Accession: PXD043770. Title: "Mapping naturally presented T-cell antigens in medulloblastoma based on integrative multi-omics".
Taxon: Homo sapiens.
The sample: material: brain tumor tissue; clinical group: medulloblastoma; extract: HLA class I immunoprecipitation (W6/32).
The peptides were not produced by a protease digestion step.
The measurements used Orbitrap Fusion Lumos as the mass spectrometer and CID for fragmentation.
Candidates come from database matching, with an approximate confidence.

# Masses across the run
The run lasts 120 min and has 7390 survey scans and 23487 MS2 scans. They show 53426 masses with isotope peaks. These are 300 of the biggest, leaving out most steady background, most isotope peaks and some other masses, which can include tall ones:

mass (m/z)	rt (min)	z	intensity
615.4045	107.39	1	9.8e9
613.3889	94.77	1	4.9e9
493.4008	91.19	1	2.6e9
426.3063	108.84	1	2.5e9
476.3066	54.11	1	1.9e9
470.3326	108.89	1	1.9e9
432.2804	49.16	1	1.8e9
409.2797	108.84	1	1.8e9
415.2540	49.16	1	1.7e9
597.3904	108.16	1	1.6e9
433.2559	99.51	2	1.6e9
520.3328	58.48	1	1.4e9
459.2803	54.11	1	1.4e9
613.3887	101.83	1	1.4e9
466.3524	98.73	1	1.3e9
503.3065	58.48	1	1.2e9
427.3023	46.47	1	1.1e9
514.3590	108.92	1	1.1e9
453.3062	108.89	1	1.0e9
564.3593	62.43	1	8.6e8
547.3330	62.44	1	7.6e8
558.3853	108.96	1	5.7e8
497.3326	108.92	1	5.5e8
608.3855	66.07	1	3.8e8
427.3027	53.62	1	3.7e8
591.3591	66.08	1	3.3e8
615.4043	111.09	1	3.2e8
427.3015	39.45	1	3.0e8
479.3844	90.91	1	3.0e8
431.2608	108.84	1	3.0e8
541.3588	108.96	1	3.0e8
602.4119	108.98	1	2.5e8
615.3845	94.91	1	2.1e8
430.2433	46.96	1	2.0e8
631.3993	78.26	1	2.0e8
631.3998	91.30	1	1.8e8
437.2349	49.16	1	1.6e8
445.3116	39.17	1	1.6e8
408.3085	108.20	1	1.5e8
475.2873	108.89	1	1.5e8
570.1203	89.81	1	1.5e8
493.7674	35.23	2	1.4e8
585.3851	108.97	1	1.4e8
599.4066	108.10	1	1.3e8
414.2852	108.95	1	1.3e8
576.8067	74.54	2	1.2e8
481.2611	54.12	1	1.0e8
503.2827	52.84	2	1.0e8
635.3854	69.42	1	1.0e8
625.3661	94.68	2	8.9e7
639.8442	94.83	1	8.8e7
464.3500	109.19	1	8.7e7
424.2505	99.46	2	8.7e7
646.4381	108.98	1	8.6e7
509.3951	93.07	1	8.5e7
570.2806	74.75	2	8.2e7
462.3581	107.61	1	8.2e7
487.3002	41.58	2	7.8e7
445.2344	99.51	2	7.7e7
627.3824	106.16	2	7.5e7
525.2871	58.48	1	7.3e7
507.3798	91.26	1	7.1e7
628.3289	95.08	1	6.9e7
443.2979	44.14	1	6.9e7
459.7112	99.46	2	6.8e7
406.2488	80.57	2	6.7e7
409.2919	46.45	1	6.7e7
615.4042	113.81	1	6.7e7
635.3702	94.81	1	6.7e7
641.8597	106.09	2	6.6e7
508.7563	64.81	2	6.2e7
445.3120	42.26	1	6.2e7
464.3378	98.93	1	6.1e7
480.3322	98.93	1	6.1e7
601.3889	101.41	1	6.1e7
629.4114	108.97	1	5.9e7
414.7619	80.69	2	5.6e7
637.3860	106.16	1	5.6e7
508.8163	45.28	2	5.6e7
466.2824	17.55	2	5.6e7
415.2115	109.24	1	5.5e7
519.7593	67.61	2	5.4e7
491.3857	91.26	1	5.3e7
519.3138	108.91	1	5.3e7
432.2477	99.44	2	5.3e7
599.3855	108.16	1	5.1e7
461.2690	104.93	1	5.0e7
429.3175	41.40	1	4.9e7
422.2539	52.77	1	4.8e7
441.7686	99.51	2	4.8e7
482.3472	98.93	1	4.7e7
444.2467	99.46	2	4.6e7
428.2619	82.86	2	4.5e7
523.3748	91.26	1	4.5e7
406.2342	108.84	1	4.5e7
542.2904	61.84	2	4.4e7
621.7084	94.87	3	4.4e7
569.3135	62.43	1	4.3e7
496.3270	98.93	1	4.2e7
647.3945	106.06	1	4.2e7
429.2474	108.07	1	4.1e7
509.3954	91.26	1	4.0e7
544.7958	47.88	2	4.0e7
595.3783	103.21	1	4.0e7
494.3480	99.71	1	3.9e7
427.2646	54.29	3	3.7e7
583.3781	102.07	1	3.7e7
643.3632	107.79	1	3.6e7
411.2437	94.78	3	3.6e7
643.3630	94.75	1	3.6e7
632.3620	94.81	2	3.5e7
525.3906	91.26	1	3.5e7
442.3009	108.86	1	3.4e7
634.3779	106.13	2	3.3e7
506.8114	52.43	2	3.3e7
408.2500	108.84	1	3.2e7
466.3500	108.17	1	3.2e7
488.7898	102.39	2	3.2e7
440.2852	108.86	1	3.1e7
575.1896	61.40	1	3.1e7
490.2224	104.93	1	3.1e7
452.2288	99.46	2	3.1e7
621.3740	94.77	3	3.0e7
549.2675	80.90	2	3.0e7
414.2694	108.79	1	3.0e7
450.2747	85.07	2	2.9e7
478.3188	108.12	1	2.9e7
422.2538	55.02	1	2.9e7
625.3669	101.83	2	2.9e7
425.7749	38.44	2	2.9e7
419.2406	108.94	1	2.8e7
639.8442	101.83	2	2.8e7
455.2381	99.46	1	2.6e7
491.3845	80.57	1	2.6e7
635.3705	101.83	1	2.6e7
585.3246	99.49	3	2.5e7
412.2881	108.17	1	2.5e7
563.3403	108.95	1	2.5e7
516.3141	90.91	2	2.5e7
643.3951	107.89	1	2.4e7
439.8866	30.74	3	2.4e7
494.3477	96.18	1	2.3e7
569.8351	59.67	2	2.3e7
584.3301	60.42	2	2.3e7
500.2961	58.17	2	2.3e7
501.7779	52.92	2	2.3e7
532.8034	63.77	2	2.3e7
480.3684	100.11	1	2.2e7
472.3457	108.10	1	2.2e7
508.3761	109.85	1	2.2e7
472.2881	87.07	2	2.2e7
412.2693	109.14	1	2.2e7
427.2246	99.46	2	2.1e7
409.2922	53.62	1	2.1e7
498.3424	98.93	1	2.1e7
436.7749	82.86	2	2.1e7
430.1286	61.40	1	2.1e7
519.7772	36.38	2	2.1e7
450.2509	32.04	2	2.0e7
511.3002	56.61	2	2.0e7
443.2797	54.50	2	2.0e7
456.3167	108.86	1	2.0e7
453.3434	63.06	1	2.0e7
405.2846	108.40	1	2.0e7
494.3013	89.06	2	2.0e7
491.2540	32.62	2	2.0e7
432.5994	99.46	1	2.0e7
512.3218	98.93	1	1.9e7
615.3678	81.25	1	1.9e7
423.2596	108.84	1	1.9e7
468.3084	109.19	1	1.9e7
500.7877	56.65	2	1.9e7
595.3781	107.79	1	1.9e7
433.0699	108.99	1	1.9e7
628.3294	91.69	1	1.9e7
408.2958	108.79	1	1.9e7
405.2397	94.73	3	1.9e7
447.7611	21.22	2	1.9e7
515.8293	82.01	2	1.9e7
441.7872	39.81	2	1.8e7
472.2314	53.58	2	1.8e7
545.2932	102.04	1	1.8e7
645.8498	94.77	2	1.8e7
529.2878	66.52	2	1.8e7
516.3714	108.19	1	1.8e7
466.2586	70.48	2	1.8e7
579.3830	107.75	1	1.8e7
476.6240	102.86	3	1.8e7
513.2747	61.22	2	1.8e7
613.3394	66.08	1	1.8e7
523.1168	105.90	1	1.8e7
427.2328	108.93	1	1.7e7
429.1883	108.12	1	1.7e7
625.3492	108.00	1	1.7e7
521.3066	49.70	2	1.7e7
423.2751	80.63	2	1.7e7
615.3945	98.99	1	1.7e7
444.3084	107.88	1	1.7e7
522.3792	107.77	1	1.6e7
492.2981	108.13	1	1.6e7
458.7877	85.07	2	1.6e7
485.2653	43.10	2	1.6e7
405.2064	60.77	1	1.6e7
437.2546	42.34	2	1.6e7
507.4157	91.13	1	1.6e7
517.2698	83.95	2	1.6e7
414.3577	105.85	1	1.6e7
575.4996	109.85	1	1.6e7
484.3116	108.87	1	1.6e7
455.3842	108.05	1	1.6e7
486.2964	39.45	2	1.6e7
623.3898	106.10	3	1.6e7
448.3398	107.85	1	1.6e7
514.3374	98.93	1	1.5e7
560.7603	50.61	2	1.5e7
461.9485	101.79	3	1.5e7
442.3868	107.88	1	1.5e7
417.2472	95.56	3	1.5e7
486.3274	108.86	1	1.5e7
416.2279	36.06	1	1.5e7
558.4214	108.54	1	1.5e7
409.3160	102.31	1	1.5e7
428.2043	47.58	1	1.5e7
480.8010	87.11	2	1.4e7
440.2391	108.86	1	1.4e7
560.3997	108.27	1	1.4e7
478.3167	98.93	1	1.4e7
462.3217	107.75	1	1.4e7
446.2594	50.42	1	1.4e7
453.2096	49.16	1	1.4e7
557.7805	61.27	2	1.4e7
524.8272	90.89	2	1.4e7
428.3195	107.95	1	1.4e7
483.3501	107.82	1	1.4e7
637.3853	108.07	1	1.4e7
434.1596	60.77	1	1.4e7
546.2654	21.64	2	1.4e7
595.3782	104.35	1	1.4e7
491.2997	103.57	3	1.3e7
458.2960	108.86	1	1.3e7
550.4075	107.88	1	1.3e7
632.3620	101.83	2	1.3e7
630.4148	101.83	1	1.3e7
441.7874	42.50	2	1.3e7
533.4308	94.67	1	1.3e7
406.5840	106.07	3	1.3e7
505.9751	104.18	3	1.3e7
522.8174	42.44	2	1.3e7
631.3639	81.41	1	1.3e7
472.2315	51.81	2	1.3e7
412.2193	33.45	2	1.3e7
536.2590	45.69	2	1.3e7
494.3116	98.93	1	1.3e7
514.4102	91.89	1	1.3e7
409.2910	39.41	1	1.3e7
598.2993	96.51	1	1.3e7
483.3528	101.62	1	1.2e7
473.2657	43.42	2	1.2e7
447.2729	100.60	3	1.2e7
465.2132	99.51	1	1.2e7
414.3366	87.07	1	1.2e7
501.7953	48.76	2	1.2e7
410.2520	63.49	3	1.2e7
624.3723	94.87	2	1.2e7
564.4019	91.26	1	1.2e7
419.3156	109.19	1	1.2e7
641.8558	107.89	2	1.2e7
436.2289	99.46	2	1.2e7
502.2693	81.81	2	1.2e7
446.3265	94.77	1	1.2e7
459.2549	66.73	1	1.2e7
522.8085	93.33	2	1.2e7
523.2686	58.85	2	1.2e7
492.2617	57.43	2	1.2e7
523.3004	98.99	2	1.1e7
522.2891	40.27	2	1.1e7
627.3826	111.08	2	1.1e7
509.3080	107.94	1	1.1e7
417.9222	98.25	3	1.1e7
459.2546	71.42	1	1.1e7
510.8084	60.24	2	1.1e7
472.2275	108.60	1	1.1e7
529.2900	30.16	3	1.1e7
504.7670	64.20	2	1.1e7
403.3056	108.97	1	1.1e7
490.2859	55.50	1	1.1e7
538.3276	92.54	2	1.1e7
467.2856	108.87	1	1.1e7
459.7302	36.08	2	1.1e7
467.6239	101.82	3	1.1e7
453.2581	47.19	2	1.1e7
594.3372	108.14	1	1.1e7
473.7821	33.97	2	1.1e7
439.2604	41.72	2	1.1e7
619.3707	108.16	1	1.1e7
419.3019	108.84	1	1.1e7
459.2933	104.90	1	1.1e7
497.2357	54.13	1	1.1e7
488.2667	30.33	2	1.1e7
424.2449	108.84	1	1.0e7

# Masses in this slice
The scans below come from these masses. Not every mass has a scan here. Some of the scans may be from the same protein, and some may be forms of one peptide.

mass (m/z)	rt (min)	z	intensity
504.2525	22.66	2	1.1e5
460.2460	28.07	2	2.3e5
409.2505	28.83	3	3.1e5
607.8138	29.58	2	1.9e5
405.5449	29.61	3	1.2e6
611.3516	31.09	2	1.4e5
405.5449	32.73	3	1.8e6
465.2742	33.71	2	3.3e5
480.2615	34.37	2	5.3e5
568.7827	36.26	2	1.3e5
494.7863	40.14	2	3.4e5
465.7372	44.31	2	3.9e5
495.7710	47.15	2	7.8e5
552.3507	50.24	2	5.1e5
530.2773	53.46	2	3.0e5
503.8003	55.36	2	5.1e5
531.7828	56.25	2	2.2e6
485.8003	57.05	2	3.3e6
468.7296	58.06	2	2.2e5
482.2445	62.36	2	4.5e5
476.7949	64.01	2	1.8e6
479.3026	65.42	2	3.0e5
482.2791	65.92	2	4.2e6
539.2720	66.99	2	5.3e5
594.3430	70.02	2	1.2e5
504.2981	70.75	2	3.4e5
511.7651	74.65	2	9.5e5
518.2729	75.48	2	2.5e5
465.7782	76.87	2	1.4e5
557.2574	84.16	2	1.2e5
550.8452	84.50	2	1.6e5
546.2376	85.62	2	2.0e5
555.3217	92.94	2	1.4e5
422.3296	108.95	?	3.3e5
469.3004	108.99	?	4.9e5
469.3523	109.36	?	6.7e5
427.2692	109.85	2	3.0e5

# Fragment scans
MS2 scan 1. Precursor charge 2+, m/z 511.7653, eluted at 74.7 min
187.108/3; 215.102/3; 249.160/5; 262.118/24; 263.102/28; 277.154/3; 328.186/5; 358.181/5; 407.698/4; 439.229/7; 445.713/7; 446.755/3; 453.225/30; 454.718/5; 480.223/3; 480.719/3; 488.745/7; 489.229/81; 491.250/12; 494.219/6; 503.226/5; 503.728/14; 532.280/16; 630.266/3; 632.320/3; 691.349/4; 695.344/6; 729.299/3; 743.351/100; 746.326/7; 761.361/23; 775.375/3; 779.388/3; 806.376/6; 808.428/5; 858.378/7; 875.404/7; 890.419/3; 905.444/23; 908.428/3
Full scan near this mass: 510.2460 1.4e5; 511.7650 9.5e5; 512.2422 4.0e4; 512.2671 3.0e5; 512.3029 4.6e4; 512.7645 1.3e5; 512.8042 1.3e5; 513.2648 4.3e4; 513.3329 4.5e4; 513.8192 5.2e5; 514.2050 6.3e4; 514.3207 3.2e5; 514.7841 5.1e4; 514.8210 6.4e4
Top candidate: DVIYPM[Oxidation]AVV
Chance of being right: 99%
Source protein: mRNA export factor RAE1 (RAE1, P78406)
Labelled peaks:
  187.108 a2
  215.102 b2
  328.186 b3
  491.250 b4
  532.280 y5
  695.344 y6
  806.376 b7
  808.428 y7
  905.444 b8

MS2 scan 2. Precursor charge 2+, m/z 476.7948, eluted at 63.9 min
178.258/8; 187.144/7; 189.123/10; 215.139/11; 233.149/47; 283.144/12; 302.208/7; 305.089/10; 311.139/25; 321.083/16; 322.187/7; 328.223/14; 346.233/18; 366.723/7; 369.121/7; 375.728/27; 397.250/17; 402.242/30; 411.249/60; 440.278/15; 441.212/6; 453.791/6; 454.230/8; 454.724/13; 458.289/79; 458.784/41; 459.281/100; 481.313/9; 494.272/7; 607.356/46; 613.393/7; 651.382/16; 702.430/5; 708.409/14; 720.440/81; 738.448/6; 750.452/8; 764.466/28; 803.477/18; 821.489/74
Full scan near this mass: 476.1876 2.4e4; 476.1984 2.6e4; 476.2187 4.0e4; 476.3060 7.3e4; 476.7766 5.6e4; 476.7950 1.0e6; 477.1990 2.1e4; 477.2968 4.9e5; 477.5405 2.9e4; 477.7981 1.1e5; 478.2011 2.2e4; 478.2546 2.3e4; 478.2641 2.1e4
Top candidate: AIHTAILTL
Chance of being right: 90%
Source protein: Proteasome subunit alpha type-2 (PSMA2, P25787)
Labelled peaks:
  215.139 y2-H2O
  233.149 y2
  322.187 b3
  328.223 y3-H2O
  346.233 y3
  375.728 y7-H2O++
  402.242 b8-H2O++
  411.249 b8++
  494.272 b5
  607.356 b6
  613.393 y6-H2O
  702.430 b7-H2O
  720.440 b7
  750.452 y7-H2O
  803.477 b8-H2O
  821.489 b8
Likely interfering peptide: TISHVIIGL/2 at m/z 476.79, with y2 189.123, y3 302.208, b6 651.382, y7 738.448, b7 764.466

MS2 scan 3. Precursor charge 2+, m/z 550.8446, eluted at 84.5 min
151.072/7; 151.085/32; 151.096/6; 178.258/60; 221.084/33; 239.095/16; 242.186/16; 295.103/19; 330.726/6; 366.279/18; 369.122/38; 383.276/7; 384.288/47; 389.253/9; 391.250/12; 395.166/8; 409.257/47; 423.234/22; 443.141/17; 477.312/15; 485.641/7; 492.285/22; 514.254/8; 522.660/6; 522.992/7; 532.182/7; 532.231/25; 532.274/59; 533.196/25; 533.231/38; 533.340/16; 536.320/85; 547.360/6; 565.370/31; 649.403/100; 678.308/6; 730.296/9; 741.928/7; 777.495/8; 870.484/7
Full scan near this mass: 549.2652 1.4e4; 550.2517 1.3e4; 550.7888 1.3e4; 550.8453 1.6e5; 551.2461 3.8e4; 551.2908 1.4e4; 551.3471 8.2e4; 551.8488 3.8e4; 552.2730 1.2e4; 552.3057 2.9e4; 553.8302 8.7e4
Top candidate: [Gln->pyro-Glu]-QVLKLLRTF
Chance of being right: 99%
Source protein: Protein Smaug homolog 2 (SAMD4B, Q5PRF9)
Labelled peaks:
  330.726 b6-H2O++
  383.276 internal-LLR
  389.253 y6++
  423.234 y3
  536.320 y4
  547.360 b5-H2O
  565.370 b5
  649.403 y5
  777.495 y6

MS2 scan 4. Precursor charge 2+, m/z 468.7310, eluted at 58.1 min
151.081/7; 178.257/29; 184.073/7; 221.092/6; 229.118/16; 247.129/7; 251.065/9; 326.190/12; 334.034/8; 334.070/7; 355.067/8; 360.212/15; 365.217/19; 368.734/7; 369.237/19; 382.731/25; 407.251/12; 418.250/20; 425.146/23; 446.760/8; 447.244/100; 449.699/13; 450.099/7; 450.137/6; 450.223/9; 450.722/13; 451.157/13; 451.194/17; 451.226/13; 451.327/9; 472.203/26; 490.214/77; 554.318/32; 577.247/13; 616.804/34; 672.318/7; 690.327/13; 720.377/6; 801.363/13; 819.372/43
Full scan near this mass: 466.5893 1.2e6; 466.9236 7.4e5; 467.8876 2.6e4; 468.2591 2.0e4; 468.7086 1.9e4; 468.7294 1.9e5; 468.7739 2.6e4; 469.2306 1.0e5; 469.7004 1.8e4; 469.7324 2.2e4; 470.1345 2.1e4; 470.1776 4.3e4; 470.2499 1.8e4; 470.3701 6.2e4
Top candidate: DTSSVSLEV
Chance of being right: 99%
Source protein: Testis-expressed protein 264 (TEX264, Q9Y6I9)
Labelled peaks:
  229.118 y2-H2O
  247.129 y2
  360.212 y3
  447.244 y4
  472.203 b5-H2O
  490.214 b5
  577.247 b6
  672.318 b7-H2O
  690.327 b7
  720.377 y7
  801.363 b8-H2O
  819.372 b8

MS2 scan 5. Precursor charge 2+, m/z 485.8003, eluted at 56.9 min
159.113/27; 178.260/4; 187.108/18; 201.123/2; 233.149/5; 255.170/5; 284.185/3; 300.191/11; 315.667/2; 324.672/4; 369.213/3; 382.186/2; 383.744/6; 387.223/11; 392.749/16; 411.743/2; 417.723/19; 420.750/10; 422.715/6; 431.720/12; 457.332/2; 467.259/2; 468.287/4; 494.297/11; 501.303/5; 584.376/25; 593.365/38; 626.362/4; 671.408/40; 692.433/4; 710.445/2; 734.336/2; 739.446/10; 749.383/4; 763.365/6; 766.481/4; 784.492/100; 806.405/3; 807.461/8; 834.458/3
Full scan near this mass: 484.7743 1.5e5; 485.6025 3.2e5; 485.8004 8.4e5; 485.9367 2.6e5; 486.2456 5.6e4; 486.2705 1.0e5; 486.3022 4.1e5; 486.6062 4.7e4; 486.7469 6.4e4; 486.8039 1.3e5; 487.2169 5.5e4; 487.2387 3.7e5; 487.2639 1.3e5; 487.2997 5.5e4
Top candidate: SVLSPLLNK
Chance of being right: 99%
Source protein: Epidermal growth factor receptor kinase substrate 8 (EPS8, Q12929)
Labelled peaks:
  159.113 a2
  187.108 b2
  201.123 internal-LS
  300.191 b3
  369.213 b4-H2O
  383.744 y7-H2O++
  387.223 b4
  392.749 y7++
  584.376 y5
  671.408 y6
  692.433 b7-H2O
  710.445 b7
  766.481 y7-H2O
  784.492 y7
  807.461 b8-NH3

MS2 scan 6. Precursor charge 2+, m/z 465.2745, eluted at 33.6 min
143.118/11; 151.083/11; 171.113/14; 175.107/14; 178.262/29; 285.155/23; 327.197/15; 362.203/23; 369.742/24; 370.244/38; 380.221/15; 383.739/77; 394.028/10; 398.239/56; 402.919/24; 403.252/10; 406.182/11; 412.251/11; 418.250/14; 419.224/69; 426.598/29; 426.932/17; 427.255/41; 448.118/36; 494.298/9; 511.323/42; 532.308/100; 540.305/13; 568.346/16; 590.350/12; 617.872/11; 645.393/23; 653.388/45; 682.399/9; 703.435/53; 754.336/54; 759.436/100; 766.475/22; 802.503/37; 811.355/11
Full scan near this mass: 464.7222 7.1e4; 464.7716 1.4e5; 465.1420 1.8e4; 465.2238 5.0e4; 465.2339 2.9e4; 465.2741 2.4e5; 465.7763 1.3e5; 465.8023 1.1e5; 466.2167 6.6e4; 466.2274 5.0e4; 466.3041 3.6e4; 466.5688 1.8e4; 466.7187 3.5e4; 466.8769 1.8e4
Top candidate: AVNIIGSQK
Chance of being right: 80%
Other candidates: AVNLLKNAS, probability 15%
Different peptides fit this precursor.
Source protein: Peroxidasin homolog (PXDN, Q92626), if the peptide is right
Labelled peaks, taking the likeliest candidate:
  143.118 a2
  171.113 b2
  285.155 b3
  362.203 y3
  370.244 a4
  380.221 y7++
  398.239 b4
  419.224 y4
  494.298 b5-NH3
  511.323 b5
  532.308 y5
  568.346 b6
  645.393 y6
  759.436 y7

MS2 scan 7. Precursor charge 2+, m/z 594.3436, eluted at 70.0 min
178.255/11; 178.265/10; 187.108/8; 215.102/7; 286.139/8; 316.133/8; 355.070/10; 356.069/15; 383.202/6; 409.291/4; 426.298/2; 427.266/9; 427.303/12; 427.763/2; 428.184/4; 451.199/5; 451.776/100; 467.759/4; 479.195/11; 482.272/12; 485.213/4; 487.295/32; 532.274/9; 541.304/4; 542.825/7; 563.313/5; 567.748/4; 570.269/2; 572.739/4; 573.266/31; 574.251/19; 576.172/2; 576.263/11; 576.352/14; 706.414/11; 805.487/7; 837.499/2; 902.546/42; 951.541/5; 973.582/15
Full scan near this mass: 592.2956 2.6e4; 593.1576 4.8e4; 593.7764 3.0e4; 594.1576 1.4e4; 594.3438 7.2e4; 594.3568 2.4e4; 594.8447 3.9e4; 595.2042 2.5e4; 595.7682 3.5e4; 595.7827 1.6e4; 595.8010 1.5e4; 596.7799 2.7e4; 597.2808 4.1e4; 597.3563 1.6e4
Top candidate: DVAPPLIVHNI
Chance of being right: 90%
Source protein: Tyrosine-protein kinase JAK1 (JAK1, P23458)
Labelled peaks:
  187.108 a2
  215.102 b2
  286.139 b3
  383.202 y3
  451.776 y8++
  482.272 y4
  487.295 y9++
  706.414 b7
  805.487 b8
  902.546 y8
  973.582 y9

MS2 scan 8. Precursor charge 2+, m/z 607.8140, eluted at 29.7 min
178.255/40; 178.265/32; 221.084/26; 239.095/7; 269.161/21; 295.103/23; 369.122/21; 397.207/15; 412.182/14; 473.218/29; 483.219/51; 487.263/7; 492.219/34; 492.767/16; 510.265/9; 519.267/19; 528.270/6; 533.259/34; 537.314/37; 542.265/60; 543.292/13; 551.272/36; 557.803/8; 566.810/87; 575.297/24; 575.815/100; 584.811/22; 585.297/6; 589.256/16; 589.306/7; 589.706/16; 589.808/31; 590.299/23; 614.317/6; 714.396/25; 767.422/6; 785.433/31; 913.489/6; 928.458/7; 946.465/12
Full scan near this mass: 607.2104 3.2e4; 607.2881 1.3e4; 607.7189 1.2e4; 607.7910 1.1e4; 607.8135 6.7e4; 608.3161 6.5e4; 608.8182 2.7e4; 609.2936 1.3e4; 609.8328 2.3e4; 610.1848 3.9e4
Top candidate: ETAQAIKGM[Oxidation]HI
Chance of being right: 99%
Source protein: Large ribosomal subunit protein uL22 (RPL17, P18621)
Labelled peaks:
  269.161 y2
  412.182 b4-H2O
  473.218 y4
  483.219 b5-H2O
  492.767 y9++
  533.259 b10-H2O++
  537.314 y5-CH4SO
  542.265 b10++
  543.292 y10++
  575.815 p-CH4SO++
  614.317 b6
  714.396 y6
  785.433 y7
  913.489 y8
  928.458 b9-H2O
  946.465 b9

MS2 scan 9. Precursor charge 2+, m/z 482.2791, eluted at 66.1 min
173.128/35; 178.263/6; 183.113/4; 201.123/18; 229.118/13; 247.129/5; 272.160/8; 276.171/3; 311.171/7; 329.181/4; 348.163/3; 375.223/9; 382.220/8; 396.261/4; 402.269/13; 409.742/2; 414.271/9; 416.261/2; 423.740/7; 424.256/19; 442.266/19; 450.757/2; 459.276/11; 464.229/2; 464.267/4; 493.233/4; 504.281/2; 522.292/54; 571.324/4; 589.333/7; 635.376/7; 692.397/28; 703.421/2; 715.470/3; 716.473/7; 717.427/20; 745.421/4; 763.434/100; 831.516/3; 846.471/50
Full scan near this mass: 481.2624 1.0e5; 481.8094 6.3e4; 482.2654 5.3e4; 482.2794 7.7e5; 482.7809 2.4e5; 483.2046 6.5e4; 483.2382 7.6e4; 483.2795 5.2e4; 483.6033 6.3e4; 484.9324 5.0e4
Top candidate: SIAGIFKEV
Chance of being right: 99%
Source protein: Solute carrier family 35 member C2 (SLC35C2, Q9NQQ7)
Labelled peaks:
  173.128 a2
  183.113 b2-H2O
  201.123 b2
  229.118 y2-H2O
  247.129 y2
  272.160 b3
  276.171 internal-FK
  311.171 b4-H2O
  329.181 b4
  375.223 y3
  382.220 y7++
  414.271 a5
  423.740 b8++
  424.256 b5-H2O
  442.266 b5
  504.281 y4-H2O
  522.292 y4
  571.324 b6-H2O
  589.333 b6
  635.376 y5
  692.397 y6
  717.427 b7
  745.421 y7-H2O
  763.434 y7
  846.471 b8

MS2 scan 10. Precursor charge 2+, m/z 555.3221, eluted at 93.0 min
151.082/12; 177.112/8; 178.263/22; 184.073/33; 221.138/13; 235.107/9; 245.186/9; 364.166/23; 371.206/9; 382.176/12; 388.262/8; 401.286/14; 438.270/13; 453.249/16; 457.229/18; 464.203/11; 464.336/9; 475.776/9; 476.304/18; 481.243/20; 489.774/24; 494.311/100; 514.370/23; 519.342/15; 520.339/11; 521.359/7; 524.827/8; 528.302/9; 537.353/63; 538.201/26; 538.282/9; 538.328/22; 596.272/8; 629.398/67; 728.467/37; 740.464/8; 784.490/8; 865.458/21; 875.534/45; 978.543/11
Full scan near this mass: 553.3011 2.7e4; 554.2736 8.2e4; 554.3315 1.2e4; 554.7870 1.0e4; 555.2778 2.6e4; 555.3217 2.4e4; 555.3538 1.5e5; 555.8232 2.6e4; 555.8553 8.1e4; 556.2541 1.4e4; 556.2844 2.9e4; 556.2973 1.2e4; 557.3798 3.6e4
Top candidate: FSFVDLRLL
Chance of being right: 99%
Source protein: Collagen alpha-1(I) chain (COL1A1, P02452)
Labelled peaks:
  235.107 b2
  245.186 y2
  364.166 b3-H2O
  382.176 b3
  401.286 y3
  438.270 y7++
  453.249 a4
  481.243 b4
  489.774 b8++
  514.370 y4
  596.272 b5
  629.398 y5
  728.467 y6
  865.458 b7
  875.534 y7
  978.543 b8

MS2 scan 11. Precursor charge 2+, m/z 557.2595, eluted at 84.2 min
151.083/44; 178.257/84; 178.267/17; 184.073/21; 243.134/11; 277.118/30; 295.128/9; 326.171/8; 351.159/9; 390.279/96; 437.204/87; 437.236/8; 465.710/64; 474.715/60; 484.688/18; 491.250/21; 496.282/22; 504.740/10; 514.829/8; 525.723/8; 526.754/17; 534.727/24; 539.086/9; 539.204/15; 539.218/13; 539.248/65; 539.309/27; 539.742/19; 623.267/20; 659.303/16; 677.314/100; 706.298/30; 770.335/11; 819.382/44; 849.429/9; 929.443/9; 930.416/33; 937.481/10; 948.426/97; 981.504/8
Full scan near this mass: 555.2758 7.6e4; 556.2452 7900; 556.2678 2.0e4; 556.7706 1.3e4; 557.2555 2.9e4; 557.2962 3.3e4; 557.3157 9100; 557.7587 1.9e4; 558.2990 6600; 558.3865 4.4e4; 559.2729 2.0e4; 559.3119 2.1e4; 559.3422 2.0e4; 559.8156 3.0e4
Top candidate: IETFDVNEF
Chance of being right: 95%
Source protein: Transcription factor SOX-9 (SOX9, P48436)
Labelled peaks:
  243.134 b2
  277.118 y2-H2O
  295.128 y2
  326.171 b3-H2O
  491.250 b4
  623.267 y5
  770.335 y6
  819.382 b7
  930.416 b8-H2O
  948.426 b8

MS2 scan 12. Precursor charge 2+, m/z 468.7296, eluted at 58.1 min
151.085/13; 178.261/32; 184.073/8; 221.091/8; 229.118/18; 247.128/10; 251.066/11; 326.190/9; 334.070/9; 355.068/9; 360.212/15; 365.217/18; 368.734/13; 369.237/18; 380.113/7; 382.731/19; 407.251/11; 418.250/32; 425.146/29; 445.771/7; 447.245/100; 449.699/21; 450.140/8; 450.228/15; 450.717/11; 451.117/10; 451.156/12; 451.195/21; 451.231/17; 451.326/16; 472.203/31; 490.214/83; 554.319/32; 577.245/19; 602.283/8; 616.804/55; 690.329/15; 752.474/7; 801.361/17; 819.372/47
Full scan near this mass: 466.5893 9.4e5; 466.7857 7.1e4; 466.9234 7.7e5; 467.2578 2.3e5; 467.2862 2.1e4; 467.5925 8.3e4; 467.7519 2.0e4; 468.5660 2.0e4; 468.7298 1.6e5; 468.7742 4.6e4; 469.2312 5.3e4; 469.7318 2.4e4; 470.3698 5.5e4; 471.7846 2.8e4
The same precursor as scan 4 and at about the same time. The peaks in common include that scan's b5, b6, b7, b8, y2, y3 and y4.
Top candidate: DTSSVSLEV
Chance of being right: 99%
Source protein: Testis-expressed protein 264 (TEX264, Q9Y6I9)
Labelled peaks:
  229.118 y2-H2O
  247.128 y2
  360.212 y3
  447.245 y4
  472.203 b5-H2O
  490.214 b5
  577.245 b6
  690.329 b7
  801.361 b8-H2O
  819.372 b8

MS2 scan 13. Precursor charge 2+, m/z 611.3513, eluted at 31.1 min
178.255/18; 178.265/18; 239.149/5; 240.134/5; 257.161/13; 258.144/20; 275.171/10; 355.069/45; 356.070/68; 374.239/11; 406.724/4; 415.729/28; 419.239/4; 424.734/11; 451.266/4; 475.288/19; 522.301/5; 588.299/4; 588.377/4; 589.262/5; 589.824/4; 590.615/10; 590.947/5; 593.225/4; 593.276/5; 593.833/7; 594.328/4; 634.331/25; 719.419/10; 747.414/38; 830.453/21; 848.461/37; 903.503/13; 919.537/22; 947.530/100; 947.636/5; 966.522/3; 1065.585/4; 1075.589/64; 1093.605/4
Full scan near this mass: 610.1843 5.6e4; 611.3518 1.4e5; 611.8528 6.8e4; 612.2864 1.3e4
Top candidate: RVYSQITVQK
Chance of being right: 99%
Source protein: Epidermal growth factor receptor kinase substrate 8 (EPS8, Q12929)
Labelled peaks:
  239.149 b2-NH3
  257.161 y2-H2O
  258.144 y2-NH3
  275.171 y2
  374.239 y3
  415.729 b7-H2O++
  419.239 b3
  424.734 b7++
  475.288 y4
  588.377 y5
  634.331 b5
  719.419 a6
  747.414 b6
  830.453 b7-H2O
  848.461 b7
  919.537 a8
  947.530 b8
  966.522 y8
  1065.585 y9
  1075.589 b9

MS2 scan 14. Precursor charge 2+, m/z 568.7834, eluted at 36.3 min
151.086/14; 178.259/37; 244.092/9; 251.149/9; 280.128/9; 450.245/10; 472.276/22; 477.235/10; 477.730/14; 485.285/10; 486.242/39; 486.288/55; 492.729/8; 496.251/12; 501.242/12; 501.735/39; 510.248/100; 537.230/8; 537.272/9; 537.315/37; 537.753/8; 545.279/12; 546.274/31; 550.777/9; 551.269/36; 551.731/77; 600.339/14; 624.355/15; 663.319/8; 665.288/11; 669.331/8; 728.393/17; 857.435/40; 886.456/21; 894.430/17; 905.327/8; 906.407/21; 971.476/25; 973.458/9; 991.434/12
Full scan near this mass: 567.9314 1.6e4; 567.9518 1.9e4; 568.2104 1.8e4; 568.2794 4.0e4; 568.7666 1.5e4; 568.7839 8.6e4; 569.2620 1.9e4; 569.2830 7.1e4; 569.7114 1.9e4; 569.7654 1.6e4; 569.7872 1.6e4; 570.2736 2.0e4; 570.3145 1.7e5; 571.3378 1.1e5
Top candidate: KTLEQQENF
Chance of being right: 99%
Source protein: Ankyrin-3 (ANK3, Q12955) (or a close relative)
Labelled peaks:
  280.128 y2
  472.276 b4
  477.235 b8-H2O++
  477.730 b8-NH3++
  486.242 b8++
  537.230 y4
  600.339 b5
  665.288 y5
  728.393 b6
  857.435 b7
  971.476 b8
  991.434 y8-NH3

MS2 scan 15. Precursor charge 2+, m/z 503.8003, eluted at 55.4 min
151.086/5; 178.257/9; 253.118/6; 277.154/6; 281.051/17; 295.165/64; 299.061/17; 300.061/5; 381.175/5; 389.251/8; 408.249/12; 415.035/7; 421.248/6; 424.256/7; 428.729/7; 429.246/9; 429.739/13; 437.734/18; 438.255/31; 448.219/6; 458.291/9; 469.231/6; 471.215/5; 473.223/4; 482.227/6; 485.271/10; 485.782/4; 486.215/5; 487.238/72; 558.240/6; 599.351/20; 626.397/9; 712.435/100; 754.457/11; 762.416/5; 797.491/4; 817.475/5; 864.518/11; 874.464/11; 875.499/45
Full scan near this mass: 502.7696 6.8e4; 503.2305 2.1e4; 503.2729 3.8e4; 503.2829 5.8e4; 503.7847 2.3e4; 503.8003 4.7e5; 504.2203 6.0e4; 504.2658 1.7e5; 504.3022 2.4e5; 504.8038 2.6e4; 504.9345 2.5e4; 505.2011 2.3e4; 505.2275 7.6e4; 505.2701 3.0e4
Top candidate: AAKASLGIYL
Chance of being right: 50%
Other candidates: AANKTIIYL, probability 40%
Different peptides fit this precursor.
Labelled peaks, taking the likeliest candidate:
  277.154 y2-H2O
  295.165 y2
  408.249 y3
  429.246 b5
  429.739 b9-NH3++
  438.255 b9++
  599.351 b7
  712.435 b8
  864.518 y8
  875.499 b9

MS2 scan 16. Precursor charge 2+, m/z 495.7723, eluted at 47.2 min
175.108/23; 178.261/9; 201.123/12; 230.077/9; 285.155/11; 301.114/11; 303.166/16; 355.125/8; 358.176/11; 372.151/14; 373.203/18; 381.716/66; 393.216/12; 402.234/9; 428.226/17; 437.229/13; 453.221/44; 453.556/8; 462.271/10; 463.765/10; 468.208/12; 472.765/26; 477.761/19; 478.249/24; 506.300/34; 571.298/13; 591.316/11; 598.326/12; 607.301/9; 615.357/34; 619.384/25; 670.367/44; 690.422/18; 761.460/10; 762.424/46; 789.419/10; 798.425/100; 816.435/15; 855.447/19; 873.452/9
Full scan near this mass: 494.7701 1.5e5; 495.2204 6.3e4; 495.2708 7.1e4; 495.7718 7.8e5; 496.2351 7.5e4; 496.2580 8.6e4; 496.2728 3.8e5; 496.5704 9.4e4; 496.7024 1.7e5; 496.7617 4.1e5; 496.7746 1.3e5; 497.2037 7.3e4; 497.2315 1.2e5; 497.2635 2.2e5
Top candidate: EVFGRVQGV
Chance of being right: 99%
Source protein: Acylphosphatase-2 (ACYP2, P14621)
Labelled peaks:
  175.108 y2
  201.123 a2
  285.155 y3-H2O
  303.166 y3
  358.176 b3-H2O
  373.203 y7-NH3++
  381.716 y7++
  402.234 y4
  428.226 b8-H2O++
  437.229 b8++
  571.298 b5-H2O
  598.326 y6-NH3
  615.357 y6
  670.367 b6-H2O
  762.424 y7
  798.425 b7-H2O
  816.435 b7
  855.447 b8-H2O
  873.452 b8
Likely interfering peptide: DNAAIIM[Oxidation]KV/2 at m/z 495.77, with b2 230.077, b3 301.114, b4 372.151, y3 393.216, y4 506.300, y5 619.384, y6 690.422, y7 761.460

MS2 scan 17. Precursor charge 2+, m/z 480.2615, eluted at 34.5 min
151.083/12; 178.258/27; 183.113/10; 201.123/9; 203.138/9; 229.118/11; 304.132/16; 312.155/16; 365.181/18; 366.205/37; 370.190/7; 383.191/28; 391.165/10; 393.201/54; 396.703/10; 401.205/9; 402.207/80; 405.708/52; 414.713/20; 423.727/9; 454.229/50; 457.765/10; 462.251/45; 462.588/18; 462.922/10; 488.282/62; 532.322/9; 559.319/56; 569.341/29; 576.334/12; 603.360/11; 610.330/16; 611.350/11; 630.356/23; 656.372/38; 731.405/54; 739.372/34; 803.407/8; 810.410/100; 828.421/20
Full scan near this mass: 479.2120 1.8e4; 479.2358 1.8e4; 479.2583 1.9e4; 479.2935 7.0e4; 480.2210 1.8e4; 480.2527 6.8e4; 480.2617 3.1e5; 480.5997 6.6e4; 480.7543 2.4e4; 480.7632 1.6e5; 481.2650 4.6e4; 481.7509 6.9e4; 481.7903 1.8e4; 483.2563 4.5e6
Top candidate: EVTAAREAL
Chance of being right: 99%
Source protein: Pre-mRNA-processing factor 19 (PRPF19, Q9UMS4)
Labelled peaks:
  201.123 a2
  203.138 y2
  229.118 b2
  312.155 b3-H2O
  366.205 y7++
  370.190 b7-H2O++
  383.191 b4-H2O
  401.205 b4
  405.708 b8-H2O++
  414.713 b8++
  454.229 b5-H2O
  488.282 y4
  559.319 y5
  610.330 b6-H2O
  630.356 y6
  731.405 y7
  739.372 b7-H2O
  810.410 b8-H2O
  828.421 b8
Likely interfering peptide: GVM[Oxidation]SPPLSR/2 at m/z 480.25, with b3 304.132, b4 391.165, y5 569.341, y6 656.372, y7 803.407

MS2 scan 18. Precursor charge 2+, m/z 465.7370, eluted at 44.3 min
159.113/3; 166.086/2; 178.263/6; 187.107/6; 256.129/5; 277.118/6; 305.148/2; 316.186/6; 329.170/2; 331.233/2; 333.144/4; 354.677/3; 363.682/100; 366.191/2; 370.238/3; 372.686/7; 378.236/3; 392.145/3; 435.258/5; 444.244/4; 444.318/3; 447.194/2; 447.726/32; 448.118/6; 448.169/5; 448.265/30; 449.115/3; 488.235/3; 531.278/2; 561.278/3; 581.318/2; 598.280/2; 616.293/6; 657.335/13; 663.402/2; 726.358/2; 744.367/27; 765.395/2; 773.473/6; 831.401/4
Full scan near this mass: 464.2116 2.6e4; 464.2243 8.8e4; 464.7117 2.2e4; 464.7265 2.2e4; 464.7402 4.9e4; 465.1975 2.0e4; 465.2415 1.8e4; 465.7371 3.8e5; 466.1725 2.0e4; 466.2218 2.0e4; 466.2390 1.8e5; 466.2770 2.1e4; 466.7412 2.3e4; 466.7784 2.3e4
Top candidate: VSSPIHSGF
Chance of being right: 99%
Source protein: Ankyrin-3 (ANK3, Q12955)
Labelled peaks:
  159.113 a2
  166.086 y1
  187.107 b2
  256.129 b3-H2O
  329.170 y6++
  363.682 y7-H2O++
  372.686 y7++
  447.194 y4
  657.335 y6
  726.358 y7-H2O
  744.367 y7
  765.395 b8
  831.401 y8
Likely interfering peptide: GTSELLLAK/2 at m/z 466.28, with y3 331.233, y4 444.318, b5 488.235, y7 773.473

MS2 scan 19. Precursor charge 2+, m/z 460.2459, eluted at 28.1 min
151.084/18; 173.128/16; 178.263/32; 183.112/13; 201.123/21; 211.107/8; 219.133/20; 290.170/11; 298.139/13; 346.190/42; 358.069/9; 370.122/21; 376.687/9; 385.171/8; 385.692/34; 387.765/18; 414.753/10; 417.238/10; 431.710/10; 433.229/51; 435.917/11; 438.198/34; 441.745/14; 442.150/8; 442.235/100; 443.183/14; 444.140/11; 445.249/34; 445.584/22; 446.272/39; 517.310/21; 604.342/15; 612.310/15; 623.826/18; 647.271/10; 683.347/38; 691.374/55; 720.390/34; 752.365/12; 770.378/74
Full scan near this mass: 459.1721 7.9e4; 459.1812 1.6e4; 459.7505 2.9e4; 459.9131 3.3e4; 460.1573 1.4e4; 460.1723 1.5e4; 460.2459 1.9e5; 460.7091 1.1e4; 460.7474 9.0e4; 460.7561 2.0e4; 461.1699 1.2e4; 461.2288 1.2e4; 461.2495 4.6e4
Top candidate: EVSSARASI
Chance of being right: 99%
Source protein: Unconventional myosin-X (MYO10, Q9HD67)
Labelled peaks:
  201.123 a2
  211.107 b2-H2O
  219.133 y2
  290.170 y3
  298.139 b3-H2O
  346.190 y7++
  385.171 b4-H2O
  385.692 b8-H2O++
  446.272 y4
  517.310 y5
  604.342 y6
  612.310 b6-H2O
  683.347 b7-H2O
  691.374 y7
  770.378 b8-H2O

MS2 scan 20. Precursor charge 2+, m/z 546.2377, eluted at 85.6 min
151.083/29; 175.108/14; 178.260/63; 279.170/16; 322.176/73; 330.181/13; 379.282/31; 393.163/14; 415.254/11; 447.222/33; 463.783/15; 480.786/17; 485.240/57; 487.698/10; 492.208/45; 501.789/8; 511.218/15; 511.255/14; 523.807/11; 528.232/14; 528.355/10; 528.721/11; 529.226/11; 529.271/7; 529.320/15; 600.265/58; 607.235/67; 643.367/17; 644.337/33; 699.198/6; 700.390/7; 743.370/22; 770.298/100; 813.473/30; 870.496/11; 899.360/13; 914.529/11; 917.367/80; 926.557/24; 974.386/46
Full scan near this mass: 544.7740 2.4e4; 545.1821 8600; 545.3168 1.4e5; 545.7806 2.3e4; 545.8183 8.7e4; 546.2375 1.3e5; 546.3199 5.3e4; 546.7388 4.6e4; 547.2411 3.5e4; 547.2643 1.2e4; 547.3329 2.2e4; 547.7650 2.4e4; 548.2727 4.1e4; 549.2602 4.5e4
Top candidate: DTFQDYFGV
Chance of being right: 99%
Source protein: AP-3 complex subunit mu-2 (AP3M2, P53677)
Labelled peaks:
  175.108 y2
  322.176 y3
  485.240 y4
  492.208 b4
  600.265 y5
  607.235 b5
  770.298 b6
  899.360 b7-H2O
  917.367 b7
  974.386 b8

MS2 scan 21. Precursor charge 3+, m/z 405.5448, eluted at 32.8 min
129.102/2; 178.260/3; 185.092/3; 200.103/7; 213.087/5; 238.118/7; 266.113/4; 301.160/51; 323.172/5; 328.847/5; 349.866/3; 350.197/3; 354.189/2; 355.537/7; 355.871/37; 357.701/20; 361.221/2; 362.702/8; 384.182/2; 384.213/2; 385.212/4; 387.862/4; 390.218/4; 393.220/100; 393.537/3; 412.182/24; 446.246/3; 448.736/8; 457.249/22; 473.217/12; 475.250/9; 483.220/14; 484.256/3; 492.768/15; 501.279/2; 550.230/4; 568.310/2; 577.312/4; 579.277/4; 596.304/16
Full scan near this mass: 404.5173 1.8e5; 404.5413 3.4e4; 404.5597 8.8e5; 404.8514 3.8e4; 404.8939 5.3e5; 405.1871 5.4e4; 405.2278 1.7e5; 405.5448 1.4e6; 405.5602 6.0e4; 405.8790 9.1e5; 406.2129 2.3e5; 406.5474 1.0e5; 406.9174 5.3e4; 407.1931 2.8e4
Top candidate: ETAQAIKGM[Oxidation]HI
Chance of being right: 99%
Source protein: Large ribosomal subunit protein uL22 (RPL17, P18621)
Labelled peaks:
  200.103 internal-AQ
  213.087 b2-H2O
  301.160 y5++
  328.847 y9+++
  357.701 y6++
  361.221 y7-CH4SO++
  362.702 b7-H2O++
  384.213 p-CH4SO+++
  393.220 y7++
  412.182 b4-H2O
  448.736 y8-NH3++
  457.249 y8++
  473.217 y4
  483.220 b5-H2O
  484.256 y9-NH3++
  492.768 y9++
  596.304 b6-H2O

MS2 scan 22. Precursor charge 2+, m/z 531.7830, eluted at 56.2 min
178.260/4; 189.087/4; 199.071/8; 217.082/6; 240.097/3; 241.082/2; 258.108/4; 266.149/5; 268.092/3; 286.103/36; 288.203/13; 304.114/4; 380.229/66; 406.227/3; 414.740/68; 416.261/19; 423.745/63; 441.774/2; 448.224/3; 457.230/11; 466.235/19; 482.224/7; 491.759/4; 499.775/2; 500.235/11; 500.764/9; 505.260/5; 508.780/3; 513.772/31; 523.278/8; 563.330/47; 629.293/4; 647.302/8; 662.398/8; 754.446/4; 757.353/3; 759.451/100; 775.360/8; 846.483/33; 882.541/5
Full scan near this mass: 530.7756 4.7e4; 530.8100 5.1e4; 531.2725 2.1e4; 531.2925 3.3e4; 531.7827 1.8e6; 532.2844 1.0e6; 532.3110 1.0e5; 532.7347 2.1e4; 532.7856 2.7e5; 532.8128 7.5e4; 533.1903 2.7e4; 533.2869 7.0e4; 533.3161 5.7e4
Top candidate: DTSPVFQRL
Chance of being right: 99%
Source protein: Midasin (MDN1, Q9NU22)
Labelled peaks:
  189.087 a2
  199.071 b2-H2O
  217.082 b2
  286.103 b3-H2O
  288.203 y2
  304.114 b3
  380.229 y6++
  414.740 y7-H2O++
  416.261 y3
  423.745 y7++
  457.230 b8-H2O++
  466.235 b8++
  482.224 b5-H2O
  500.235 b5
  563.330 y4
  629.293 b6-H2O
  647.302 b6
  662.398 y5
  757.353 b7-H2O
  759.451 y6
  775.360 b7
  846.483 y7

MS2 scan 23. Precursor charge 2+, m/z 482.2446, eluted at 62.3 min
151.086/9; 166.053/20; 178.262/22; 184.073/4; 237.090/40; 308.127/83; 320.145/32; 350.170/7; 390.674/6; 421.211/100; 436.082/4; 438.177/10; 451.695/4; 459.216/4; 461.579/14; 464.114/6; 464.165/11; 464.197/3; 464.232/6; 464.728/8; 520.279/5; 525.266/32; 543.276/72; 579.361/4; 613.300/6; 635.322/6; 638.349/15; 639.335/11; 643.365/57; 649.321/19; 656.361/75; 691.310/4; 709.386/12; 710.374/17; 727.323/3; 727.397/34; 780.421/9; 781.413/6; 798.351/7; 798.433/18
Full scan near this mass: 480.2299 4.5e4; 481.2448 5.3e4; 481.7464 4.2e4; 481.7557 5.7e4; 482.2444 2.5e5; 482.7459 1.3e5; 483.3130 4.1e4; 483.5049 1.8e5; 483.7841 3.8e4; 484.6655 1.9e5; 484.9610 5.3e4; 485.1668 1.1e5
Top candidate: ELSNVLAAM[Oxidation]
Chance of being right: 99%
Source protein: Large ribosomal subunit protein eL36 (RPL36, Q9Y3U8)
Labelled peaks:
  166.053 y1
  237.090 y2
  308.127 y3
  421.211 y4
  520.279 y5
  525.266 b5-H2O
  543.276 b5
  638.349 b6-H2O
  639.335 b6-NH3
  656.361 b6
  709.386 b7-H2O
  710.374 b7-NH3
  727.397 b7
  780.421 b8-H2O
  781.413 b8-NH3
  798.433 b8

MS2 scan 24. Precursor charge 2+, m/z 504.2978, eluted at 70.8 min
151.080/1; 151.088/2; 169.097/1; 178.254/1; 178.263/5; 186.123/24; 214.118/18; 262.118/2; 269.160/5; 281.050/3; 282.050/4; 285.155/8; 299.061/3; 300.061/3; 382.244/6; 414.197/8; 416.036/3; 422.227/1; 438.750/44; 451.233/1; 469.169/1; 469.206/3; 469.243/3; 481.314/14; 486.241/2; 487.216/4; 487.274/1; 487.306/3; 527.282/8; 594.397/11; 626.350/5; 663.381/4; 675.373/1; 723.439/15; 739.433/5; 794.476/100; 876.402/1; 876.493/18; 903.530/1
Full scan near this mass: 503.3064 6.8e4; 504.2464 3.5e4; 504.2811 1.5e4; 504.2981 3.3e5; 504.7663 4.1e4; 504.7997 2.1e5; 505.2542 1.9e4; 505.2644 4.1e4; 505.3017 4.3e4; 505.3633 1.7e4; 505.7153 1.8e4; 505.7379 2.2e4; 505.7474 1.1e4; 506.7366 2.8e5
Top candidate: NVAEIVIHI
Chance of being right: 99%
Source protein: Kinetochore protein Nuf2 (NUF2, Q9BZD4)
Labelled peaks:
  186.123 a2
  214.118 b2
  269.160 y2
  285.155 b3
  382.244 y3
  414.197 b4
  438.750 b8++
  481.314 y4
  527.282 b5
  594.397 y5
  626.350 b6
  723.439 y6
  739.433 b7
  794.476 y7
  876.493 b8

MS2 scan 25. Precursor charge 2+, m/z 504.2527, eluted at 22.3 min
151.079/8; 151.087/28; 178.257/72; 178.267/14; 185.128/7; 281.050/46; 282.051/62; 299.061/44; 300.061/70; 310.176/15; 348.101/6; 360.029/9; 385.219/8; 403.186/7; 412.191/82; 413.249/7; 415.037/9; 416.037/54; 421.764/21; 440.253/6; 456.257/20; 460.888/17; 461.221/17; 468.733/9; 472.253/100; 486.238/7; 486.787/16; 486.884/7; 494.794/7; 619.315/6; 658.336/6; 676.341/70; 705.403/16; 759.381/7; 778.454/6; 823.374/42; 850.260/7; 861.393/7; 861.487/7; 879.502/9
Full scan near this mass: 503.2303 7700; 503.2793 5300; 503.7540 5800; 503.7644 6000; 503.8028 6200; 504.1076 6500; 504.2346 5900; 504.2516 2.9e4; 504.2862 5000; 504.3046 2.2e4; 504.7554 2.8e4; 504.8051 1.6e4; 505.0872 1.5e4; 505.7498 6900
Top candidate: ALM[Oxidation]GYATHK
Chance of being right: 99%
Source protein: Interferon alpha-inducible protein 6 (IFI6, P09912)
Labelled peaks:
  185.128 b2
  385.219 y3
  403.186 y7-H2O++
  412.191 y7++
  456.257 y4
  468.733 y8++
  472.253 p-CH4SO++
  619.315 y5
  658.336 y6-H2O
  676.341 y6
  759.381 y7-CH4SO
  823.374 y7
  861.393 b8

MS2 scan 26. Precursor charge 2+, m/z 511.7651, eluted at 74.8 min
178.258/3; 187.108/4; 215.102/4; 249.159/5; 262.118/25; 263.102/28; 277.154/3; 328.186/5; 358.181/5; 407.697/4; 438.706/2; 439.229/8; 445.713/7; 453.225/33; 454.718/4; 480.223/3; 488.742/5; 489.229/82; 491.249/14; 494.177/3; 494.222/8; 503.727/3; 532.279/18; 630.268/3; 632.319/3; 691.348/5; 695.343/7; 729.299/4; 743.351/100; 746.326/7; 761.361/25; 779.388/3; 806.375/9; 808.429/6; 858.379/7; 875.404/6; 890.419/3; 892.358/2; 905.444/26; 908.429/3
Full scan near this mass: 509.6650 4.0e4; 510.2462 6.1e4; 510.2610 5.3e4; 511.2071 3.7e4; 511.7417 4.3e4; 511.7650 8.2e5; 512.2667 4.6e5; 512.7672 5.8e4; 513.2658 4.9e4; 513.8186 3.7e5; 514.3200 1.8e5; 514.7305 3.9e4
The same precursor as scan 1 and at about the same time. The peaks in common include that scan's b2, b3, b4, b7, b8, y5, y6 and y7.
Top candidate: DVIYPM[Oxidation]AVV
Chance of being right: 99%
Source protein: mRNA export factor RAE1 (RAE1, P78406)
Labelled peaks:
  187.108 a2
  215.102 b2
  328.186 b3
  491.249 b4
  532.279 y5
  695.343 y6
  806.375 b7
  808.429 y7
  905.444 b8

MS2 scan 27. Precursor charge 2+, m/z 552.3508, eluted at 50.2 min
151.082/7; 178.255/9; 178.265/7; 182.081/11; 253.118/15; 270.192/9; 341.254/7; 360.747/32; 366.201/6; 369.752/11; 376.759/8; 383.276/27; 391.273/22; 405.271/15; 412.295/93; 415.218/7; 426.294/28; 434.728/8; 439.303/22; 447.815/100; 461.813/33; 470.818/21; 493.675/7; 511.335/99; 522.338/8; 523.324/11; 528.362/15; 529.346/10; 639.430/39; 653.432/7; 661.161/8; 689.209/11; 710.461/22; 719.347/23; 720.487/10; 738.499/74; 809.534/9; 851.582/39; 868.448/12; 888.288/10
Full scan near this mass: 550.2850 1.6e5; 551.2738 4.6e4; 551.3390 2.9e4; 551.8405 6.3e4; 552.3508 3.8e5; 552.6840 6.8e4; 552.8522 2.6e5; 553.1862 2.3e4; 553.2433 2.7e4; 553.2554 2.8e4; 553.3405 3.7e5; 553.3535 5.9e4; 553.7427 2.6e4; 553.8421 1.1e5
Top candidate: RLLQKVLAY
Chance of being right: 99%
Source protein: Protein Smaug homolog 2 (SAMD4B, Q5PRF9)
Labelled peaks:
  182.081 y1
  253.118 y2
  270.192 b2
  341.254 internal-KVL
  360.747 b6-H2O++
  366.201 y3
  369.752 b6++
  383.276 b3
  412.295 internal-KVLA
  426.294 b7++
  461.813 b8++
  511.335 b4
  639.430 b5
  720.487 b6-H2O
  738.499 b6
  851.582 b7

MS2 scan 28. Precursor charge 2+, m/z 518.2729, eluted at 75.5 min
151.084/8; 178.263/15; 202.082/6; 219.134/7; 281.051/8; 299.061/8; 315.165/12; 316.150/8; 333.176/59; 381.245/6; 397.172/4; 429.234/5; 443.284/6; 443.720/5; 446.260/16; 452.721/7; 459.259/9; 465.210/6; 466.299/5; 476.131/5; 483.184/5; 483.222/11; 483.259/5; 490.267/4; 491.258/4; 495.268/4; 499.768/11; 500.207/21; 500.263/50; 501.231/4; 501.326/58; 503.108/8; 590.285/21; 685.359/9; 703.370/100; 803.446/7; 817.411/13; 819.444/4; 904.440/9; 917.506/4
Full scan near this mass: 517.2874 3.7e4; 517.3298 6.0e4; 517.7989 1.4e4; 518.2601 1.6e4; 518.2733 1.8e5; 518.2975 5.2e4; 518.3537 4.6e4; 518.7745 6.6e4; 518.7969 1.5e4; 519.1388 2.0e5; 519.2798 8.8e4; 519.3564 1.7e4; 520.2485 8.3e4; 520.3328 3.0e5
Top candidate: EISM[Oxidation]IINSI
Chance of being right: 99%
Source protein: Bromodomain-containing protein 8 (BRD8, Q9H0E9)
Labelled peaks:
  202.082 internal-NS
  219.134 y2
  315.165 y3-H2O
  316.150 y3-NH3
  333.176 y3
  429.234 y4-NH3
  446.260 y4
  590.285 b5
  685.359 b6-H2O
  703.370 b6
  817.411 b7
  904.440 b8

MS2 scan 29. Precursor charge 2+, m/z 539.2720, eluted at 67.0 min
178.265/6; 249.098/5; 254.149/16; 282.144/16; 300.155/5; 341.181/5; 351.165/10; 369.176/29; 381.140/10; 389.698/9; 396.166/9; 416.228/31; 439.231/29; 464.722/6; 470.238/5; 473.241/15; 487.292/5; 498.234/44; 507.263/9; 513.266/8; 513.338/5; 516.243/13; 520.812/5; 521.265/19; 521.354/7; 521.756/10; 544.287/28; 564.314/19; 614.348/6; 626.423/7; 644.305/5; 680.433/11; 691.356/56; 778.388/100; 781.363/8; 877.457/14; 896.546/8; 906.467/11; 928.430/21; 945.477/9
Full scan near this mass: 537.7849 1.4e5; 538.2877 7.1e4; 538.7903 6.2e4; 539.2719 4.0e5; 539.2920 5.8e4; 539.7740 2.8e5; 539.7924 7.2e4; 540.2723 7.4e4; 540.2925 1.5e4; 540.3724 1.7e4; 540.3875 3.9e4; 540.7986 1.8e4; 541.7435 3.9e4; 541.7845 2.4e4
Top candidate: EAVSFQHFI
Chance of being right: 99%
Source protein: Translin-associated protein X (TSNAX, Q99598)
Labelled peaks:
  282.144 b3-H2O
  300.155 b3
  369.176 b4-H2O
  389.698 y6++
  416.228 y3
  439.231 y7++
  464.722 b8-H2O++
  516.243 b5-H2O
  544.287 y4
  644.305 b6-H2O
  691.356 y5
  778.388 y6
  781.363 b7-H2O
  877.457 y7
  928.430 b8-H2O

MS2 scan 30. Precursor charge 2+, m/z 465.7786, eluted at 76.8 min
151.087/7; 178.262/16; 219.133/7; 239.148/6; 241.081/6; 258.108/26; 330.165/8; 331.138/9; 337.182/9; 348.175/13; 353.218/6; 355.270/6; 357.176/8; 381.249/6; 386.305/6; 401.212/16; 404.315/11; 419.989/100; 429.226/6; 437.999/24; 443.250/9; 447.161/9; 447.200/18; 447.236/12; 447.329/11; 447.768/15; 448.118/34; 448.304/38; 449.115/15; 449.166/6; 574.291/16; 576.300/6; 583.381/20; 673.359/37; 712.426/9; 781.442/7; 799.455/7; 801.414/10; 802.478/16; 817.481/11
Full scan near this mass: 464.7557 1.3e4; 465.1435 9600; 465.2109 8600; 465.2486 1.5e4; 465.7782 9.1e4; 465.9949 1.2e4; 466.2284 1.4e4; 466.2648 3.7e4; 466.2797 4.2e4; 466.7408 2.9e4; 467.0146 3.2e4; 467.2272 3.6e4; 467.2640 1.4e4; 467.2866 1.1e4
Top candidate: VITGVLESI
Chance of being right: 65%
Other candidates: IGVLSLESL, probability 10%
Different peptides fit this precursor.
Labelled peaks, taking the likeliest candidate:
  219.133 y2
  330.165 y3-H2O
  348.175 y3
  353.218 b4-H2O
  443.250 y4-H2O
  583.381 b6
  712.426 b7
  781.442 b8-H2O
  799.455 b8

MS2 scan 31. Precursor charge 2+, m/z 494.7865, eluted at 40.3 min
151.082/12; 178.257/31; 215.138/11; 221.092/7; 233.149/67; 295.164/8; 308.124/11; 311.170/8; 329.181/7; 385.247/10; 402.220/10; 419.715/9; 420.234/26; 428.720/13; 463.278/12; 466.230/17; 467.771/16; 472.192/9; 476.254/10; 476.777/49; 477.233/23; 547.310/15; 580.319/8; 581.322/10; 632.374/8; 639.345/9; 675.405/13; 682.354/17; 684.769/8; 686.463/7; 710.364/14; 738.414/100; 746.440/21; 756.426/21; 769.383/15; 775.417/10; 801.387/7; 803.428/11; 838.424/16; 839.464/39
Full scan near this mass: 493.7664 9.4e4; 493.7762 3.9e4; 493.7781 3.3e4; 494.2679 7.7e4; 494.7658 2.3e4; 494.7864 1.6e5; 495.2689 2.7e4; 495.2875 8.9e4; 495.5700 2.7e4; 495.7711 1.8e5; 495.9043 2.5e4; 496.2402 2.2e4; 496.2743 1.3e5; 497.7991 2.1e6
Top candidate: EIAKQSVTI
Chance of being right: 99%
Source protein: S-phase kinase-associated protein 1 (SKP1, P63208)
Labelled peaks:
  215.138 a2
  233.149 y2
  329.181 b6++
  420.234 b8-H2O++
  547.310 y5
  639.345 b6-H2O
  675.405 y6
  738.414 b7-H2O
  746.440 y7
  756.426 b7
  839.464 b8-H2O

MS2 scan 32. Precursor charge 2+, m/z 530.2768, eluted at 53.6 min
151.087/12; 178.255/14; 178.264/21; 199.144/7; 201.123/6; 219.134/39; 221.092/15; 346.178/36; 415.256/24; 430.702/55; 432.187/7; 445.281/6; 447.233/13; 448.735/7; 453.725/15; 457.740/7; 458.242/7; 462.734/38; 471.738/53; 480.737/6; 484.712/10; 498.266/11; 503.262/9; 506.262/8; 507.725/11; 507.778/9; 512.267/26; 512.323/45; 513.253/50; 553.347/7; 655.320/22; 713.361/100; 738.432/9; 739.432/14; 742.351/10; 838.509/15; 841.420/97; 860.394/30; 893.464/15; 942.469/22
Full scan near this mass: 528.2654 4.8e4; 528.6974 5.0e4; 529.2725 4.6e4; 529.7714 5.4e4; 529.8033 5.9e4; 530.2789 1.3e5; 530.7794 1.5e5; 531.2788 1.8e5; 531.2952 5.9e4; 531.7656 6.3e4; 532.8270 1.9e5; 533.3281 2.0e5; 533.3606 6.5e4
Top candidate: SRFTYSVTV
Chance of being right: 99%
Source protein: Collagen alpha-1(I) chain (COL1A1, P02452)
Labelled peaks:
  201.123 y2-H2O
  219.134 y2
  462.734 b8-H2O++
  471.738 b8++
  655.320 b5
  742.351 b6
  841.420 b7
  942.469 b8

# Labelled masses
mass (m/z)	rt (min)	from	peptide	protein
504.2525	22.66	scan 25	ALM[Oxidation]GYATHK	IFI6
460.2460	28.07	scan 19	EVSSARASI	MYO10
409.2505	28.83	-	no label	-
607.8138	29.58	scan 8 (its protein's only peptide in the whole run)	ETAQAIKGM[Oxidation]HI	RPL17 (rests on one peptide)
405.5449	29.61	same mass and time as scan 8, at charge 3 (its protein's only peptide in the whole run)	ETAQAIKGM[Oxidation]HI	RPL17 (rests on one peptide)
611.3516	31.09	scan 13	RVYSQITVQK	EPS8
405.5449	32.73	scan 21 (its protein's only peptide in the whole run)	ETAQAIKGM[Oxidation]HI	RPL17 (rests on one peptide)
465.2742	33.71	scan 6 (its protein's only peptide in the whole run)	AVNIIGSQK (uncertain)	PXDN, if the peptide is right (rests on one peptide)
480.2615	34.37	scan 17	EVTAAREAL	PRPF19
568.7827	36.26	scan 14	KTLEQQENF	ANK3 (or a close relative)
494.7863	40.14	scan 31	EIAKQSVTI	SKP1
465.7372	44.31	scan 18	VSSPIHSGF	ANK3
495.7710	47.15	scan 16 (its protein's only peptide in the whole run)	EVFGRVQGV	ACYP2 (rests on one peptide)
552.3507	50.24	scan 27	RLLQKVLAY	SAMD4B
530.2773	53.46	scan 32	SRFTYSVTV	COL1A1
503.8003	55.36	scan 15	AAKASLGIYL (uncertain)	-
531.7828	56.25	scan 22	DTSPVFQRL	MDN1
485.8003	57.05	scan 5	SVLSPLLNK	EPS8
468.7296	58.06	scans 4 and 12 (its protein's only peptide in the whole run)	DTSSVSLEV	TEX264 (rests on one peptide)
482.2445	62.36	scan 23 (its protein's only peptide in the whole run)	ELSNVLAAM[Oxidation]	RPL36 (rests on one peptide)
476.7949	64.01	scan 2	AIHTAILTL	PSMA2
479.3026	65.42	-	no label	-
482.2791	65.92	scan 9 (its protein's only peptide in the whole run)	SIAGIFKEV	SLC35C2 (rests on one peptide)
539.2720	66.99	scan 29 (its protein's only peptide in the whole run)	EAVSFQHFI	TSNAX (rests on one peptide)
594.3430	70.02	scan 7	DVAPPLIVHNI	JAK1
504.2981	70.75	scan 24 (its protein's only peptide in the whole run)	NVAEIVIHI	NUF2 (rests on one peptide)
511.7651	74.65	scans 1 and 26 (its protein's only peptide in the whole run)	DVIYPM[Oxidation]AVV	RAE1 (rests on one peptide)
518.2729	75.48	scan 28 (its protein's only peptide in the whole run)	EISM[Oxidation]IINSI	BRD8 (rests on one peptide)
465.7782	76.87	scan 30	VITGVLESI (uncertain)	-
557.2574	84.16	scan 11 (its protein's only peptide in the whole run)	IETFDVNEF	SOX9 (rests on one peptide)
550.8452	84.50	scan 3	[Gln->pyro-Glu]-QVLKLLRTF	SAMD4B
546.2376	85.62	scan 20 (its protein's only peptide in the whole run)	DTFQDYFGV	AP3M2 (rests on one peptide)
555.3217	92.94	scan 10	FSFVDLRLL	COL1A1
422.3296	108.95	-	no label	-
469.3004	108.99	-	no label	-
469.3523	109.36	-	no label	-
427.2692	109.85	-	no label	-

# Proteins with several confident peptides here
- Scans 3 and 27: 2 peptides of Protein Smaug homolog 2 (SAMD4B, Q5PRF9). These scans cover residues 103-111 and 526-534 of its 694 residues.
- Scans 5 and 13: 2 peptides of Epidermal growth factor receptor kinase substrate 8 (EPS8, Q12929). These scans cover residues 380-388 and 772-781 of its 822 residues.
- Scans 10 and 32: 2 peptides of Collagen alpha-1(I) chain (COL1A1, P02452). These scans cover residues 2-10 and 1404-1412 of its 1464 residues.
- Scans 14 and 18: 2 peptides of Ankyrin-3 (ANK3, Q12955). These scans cover residues 976-984 and 1340-1348 of its 4377 residues. 1 of the peptides could also come from a close relative.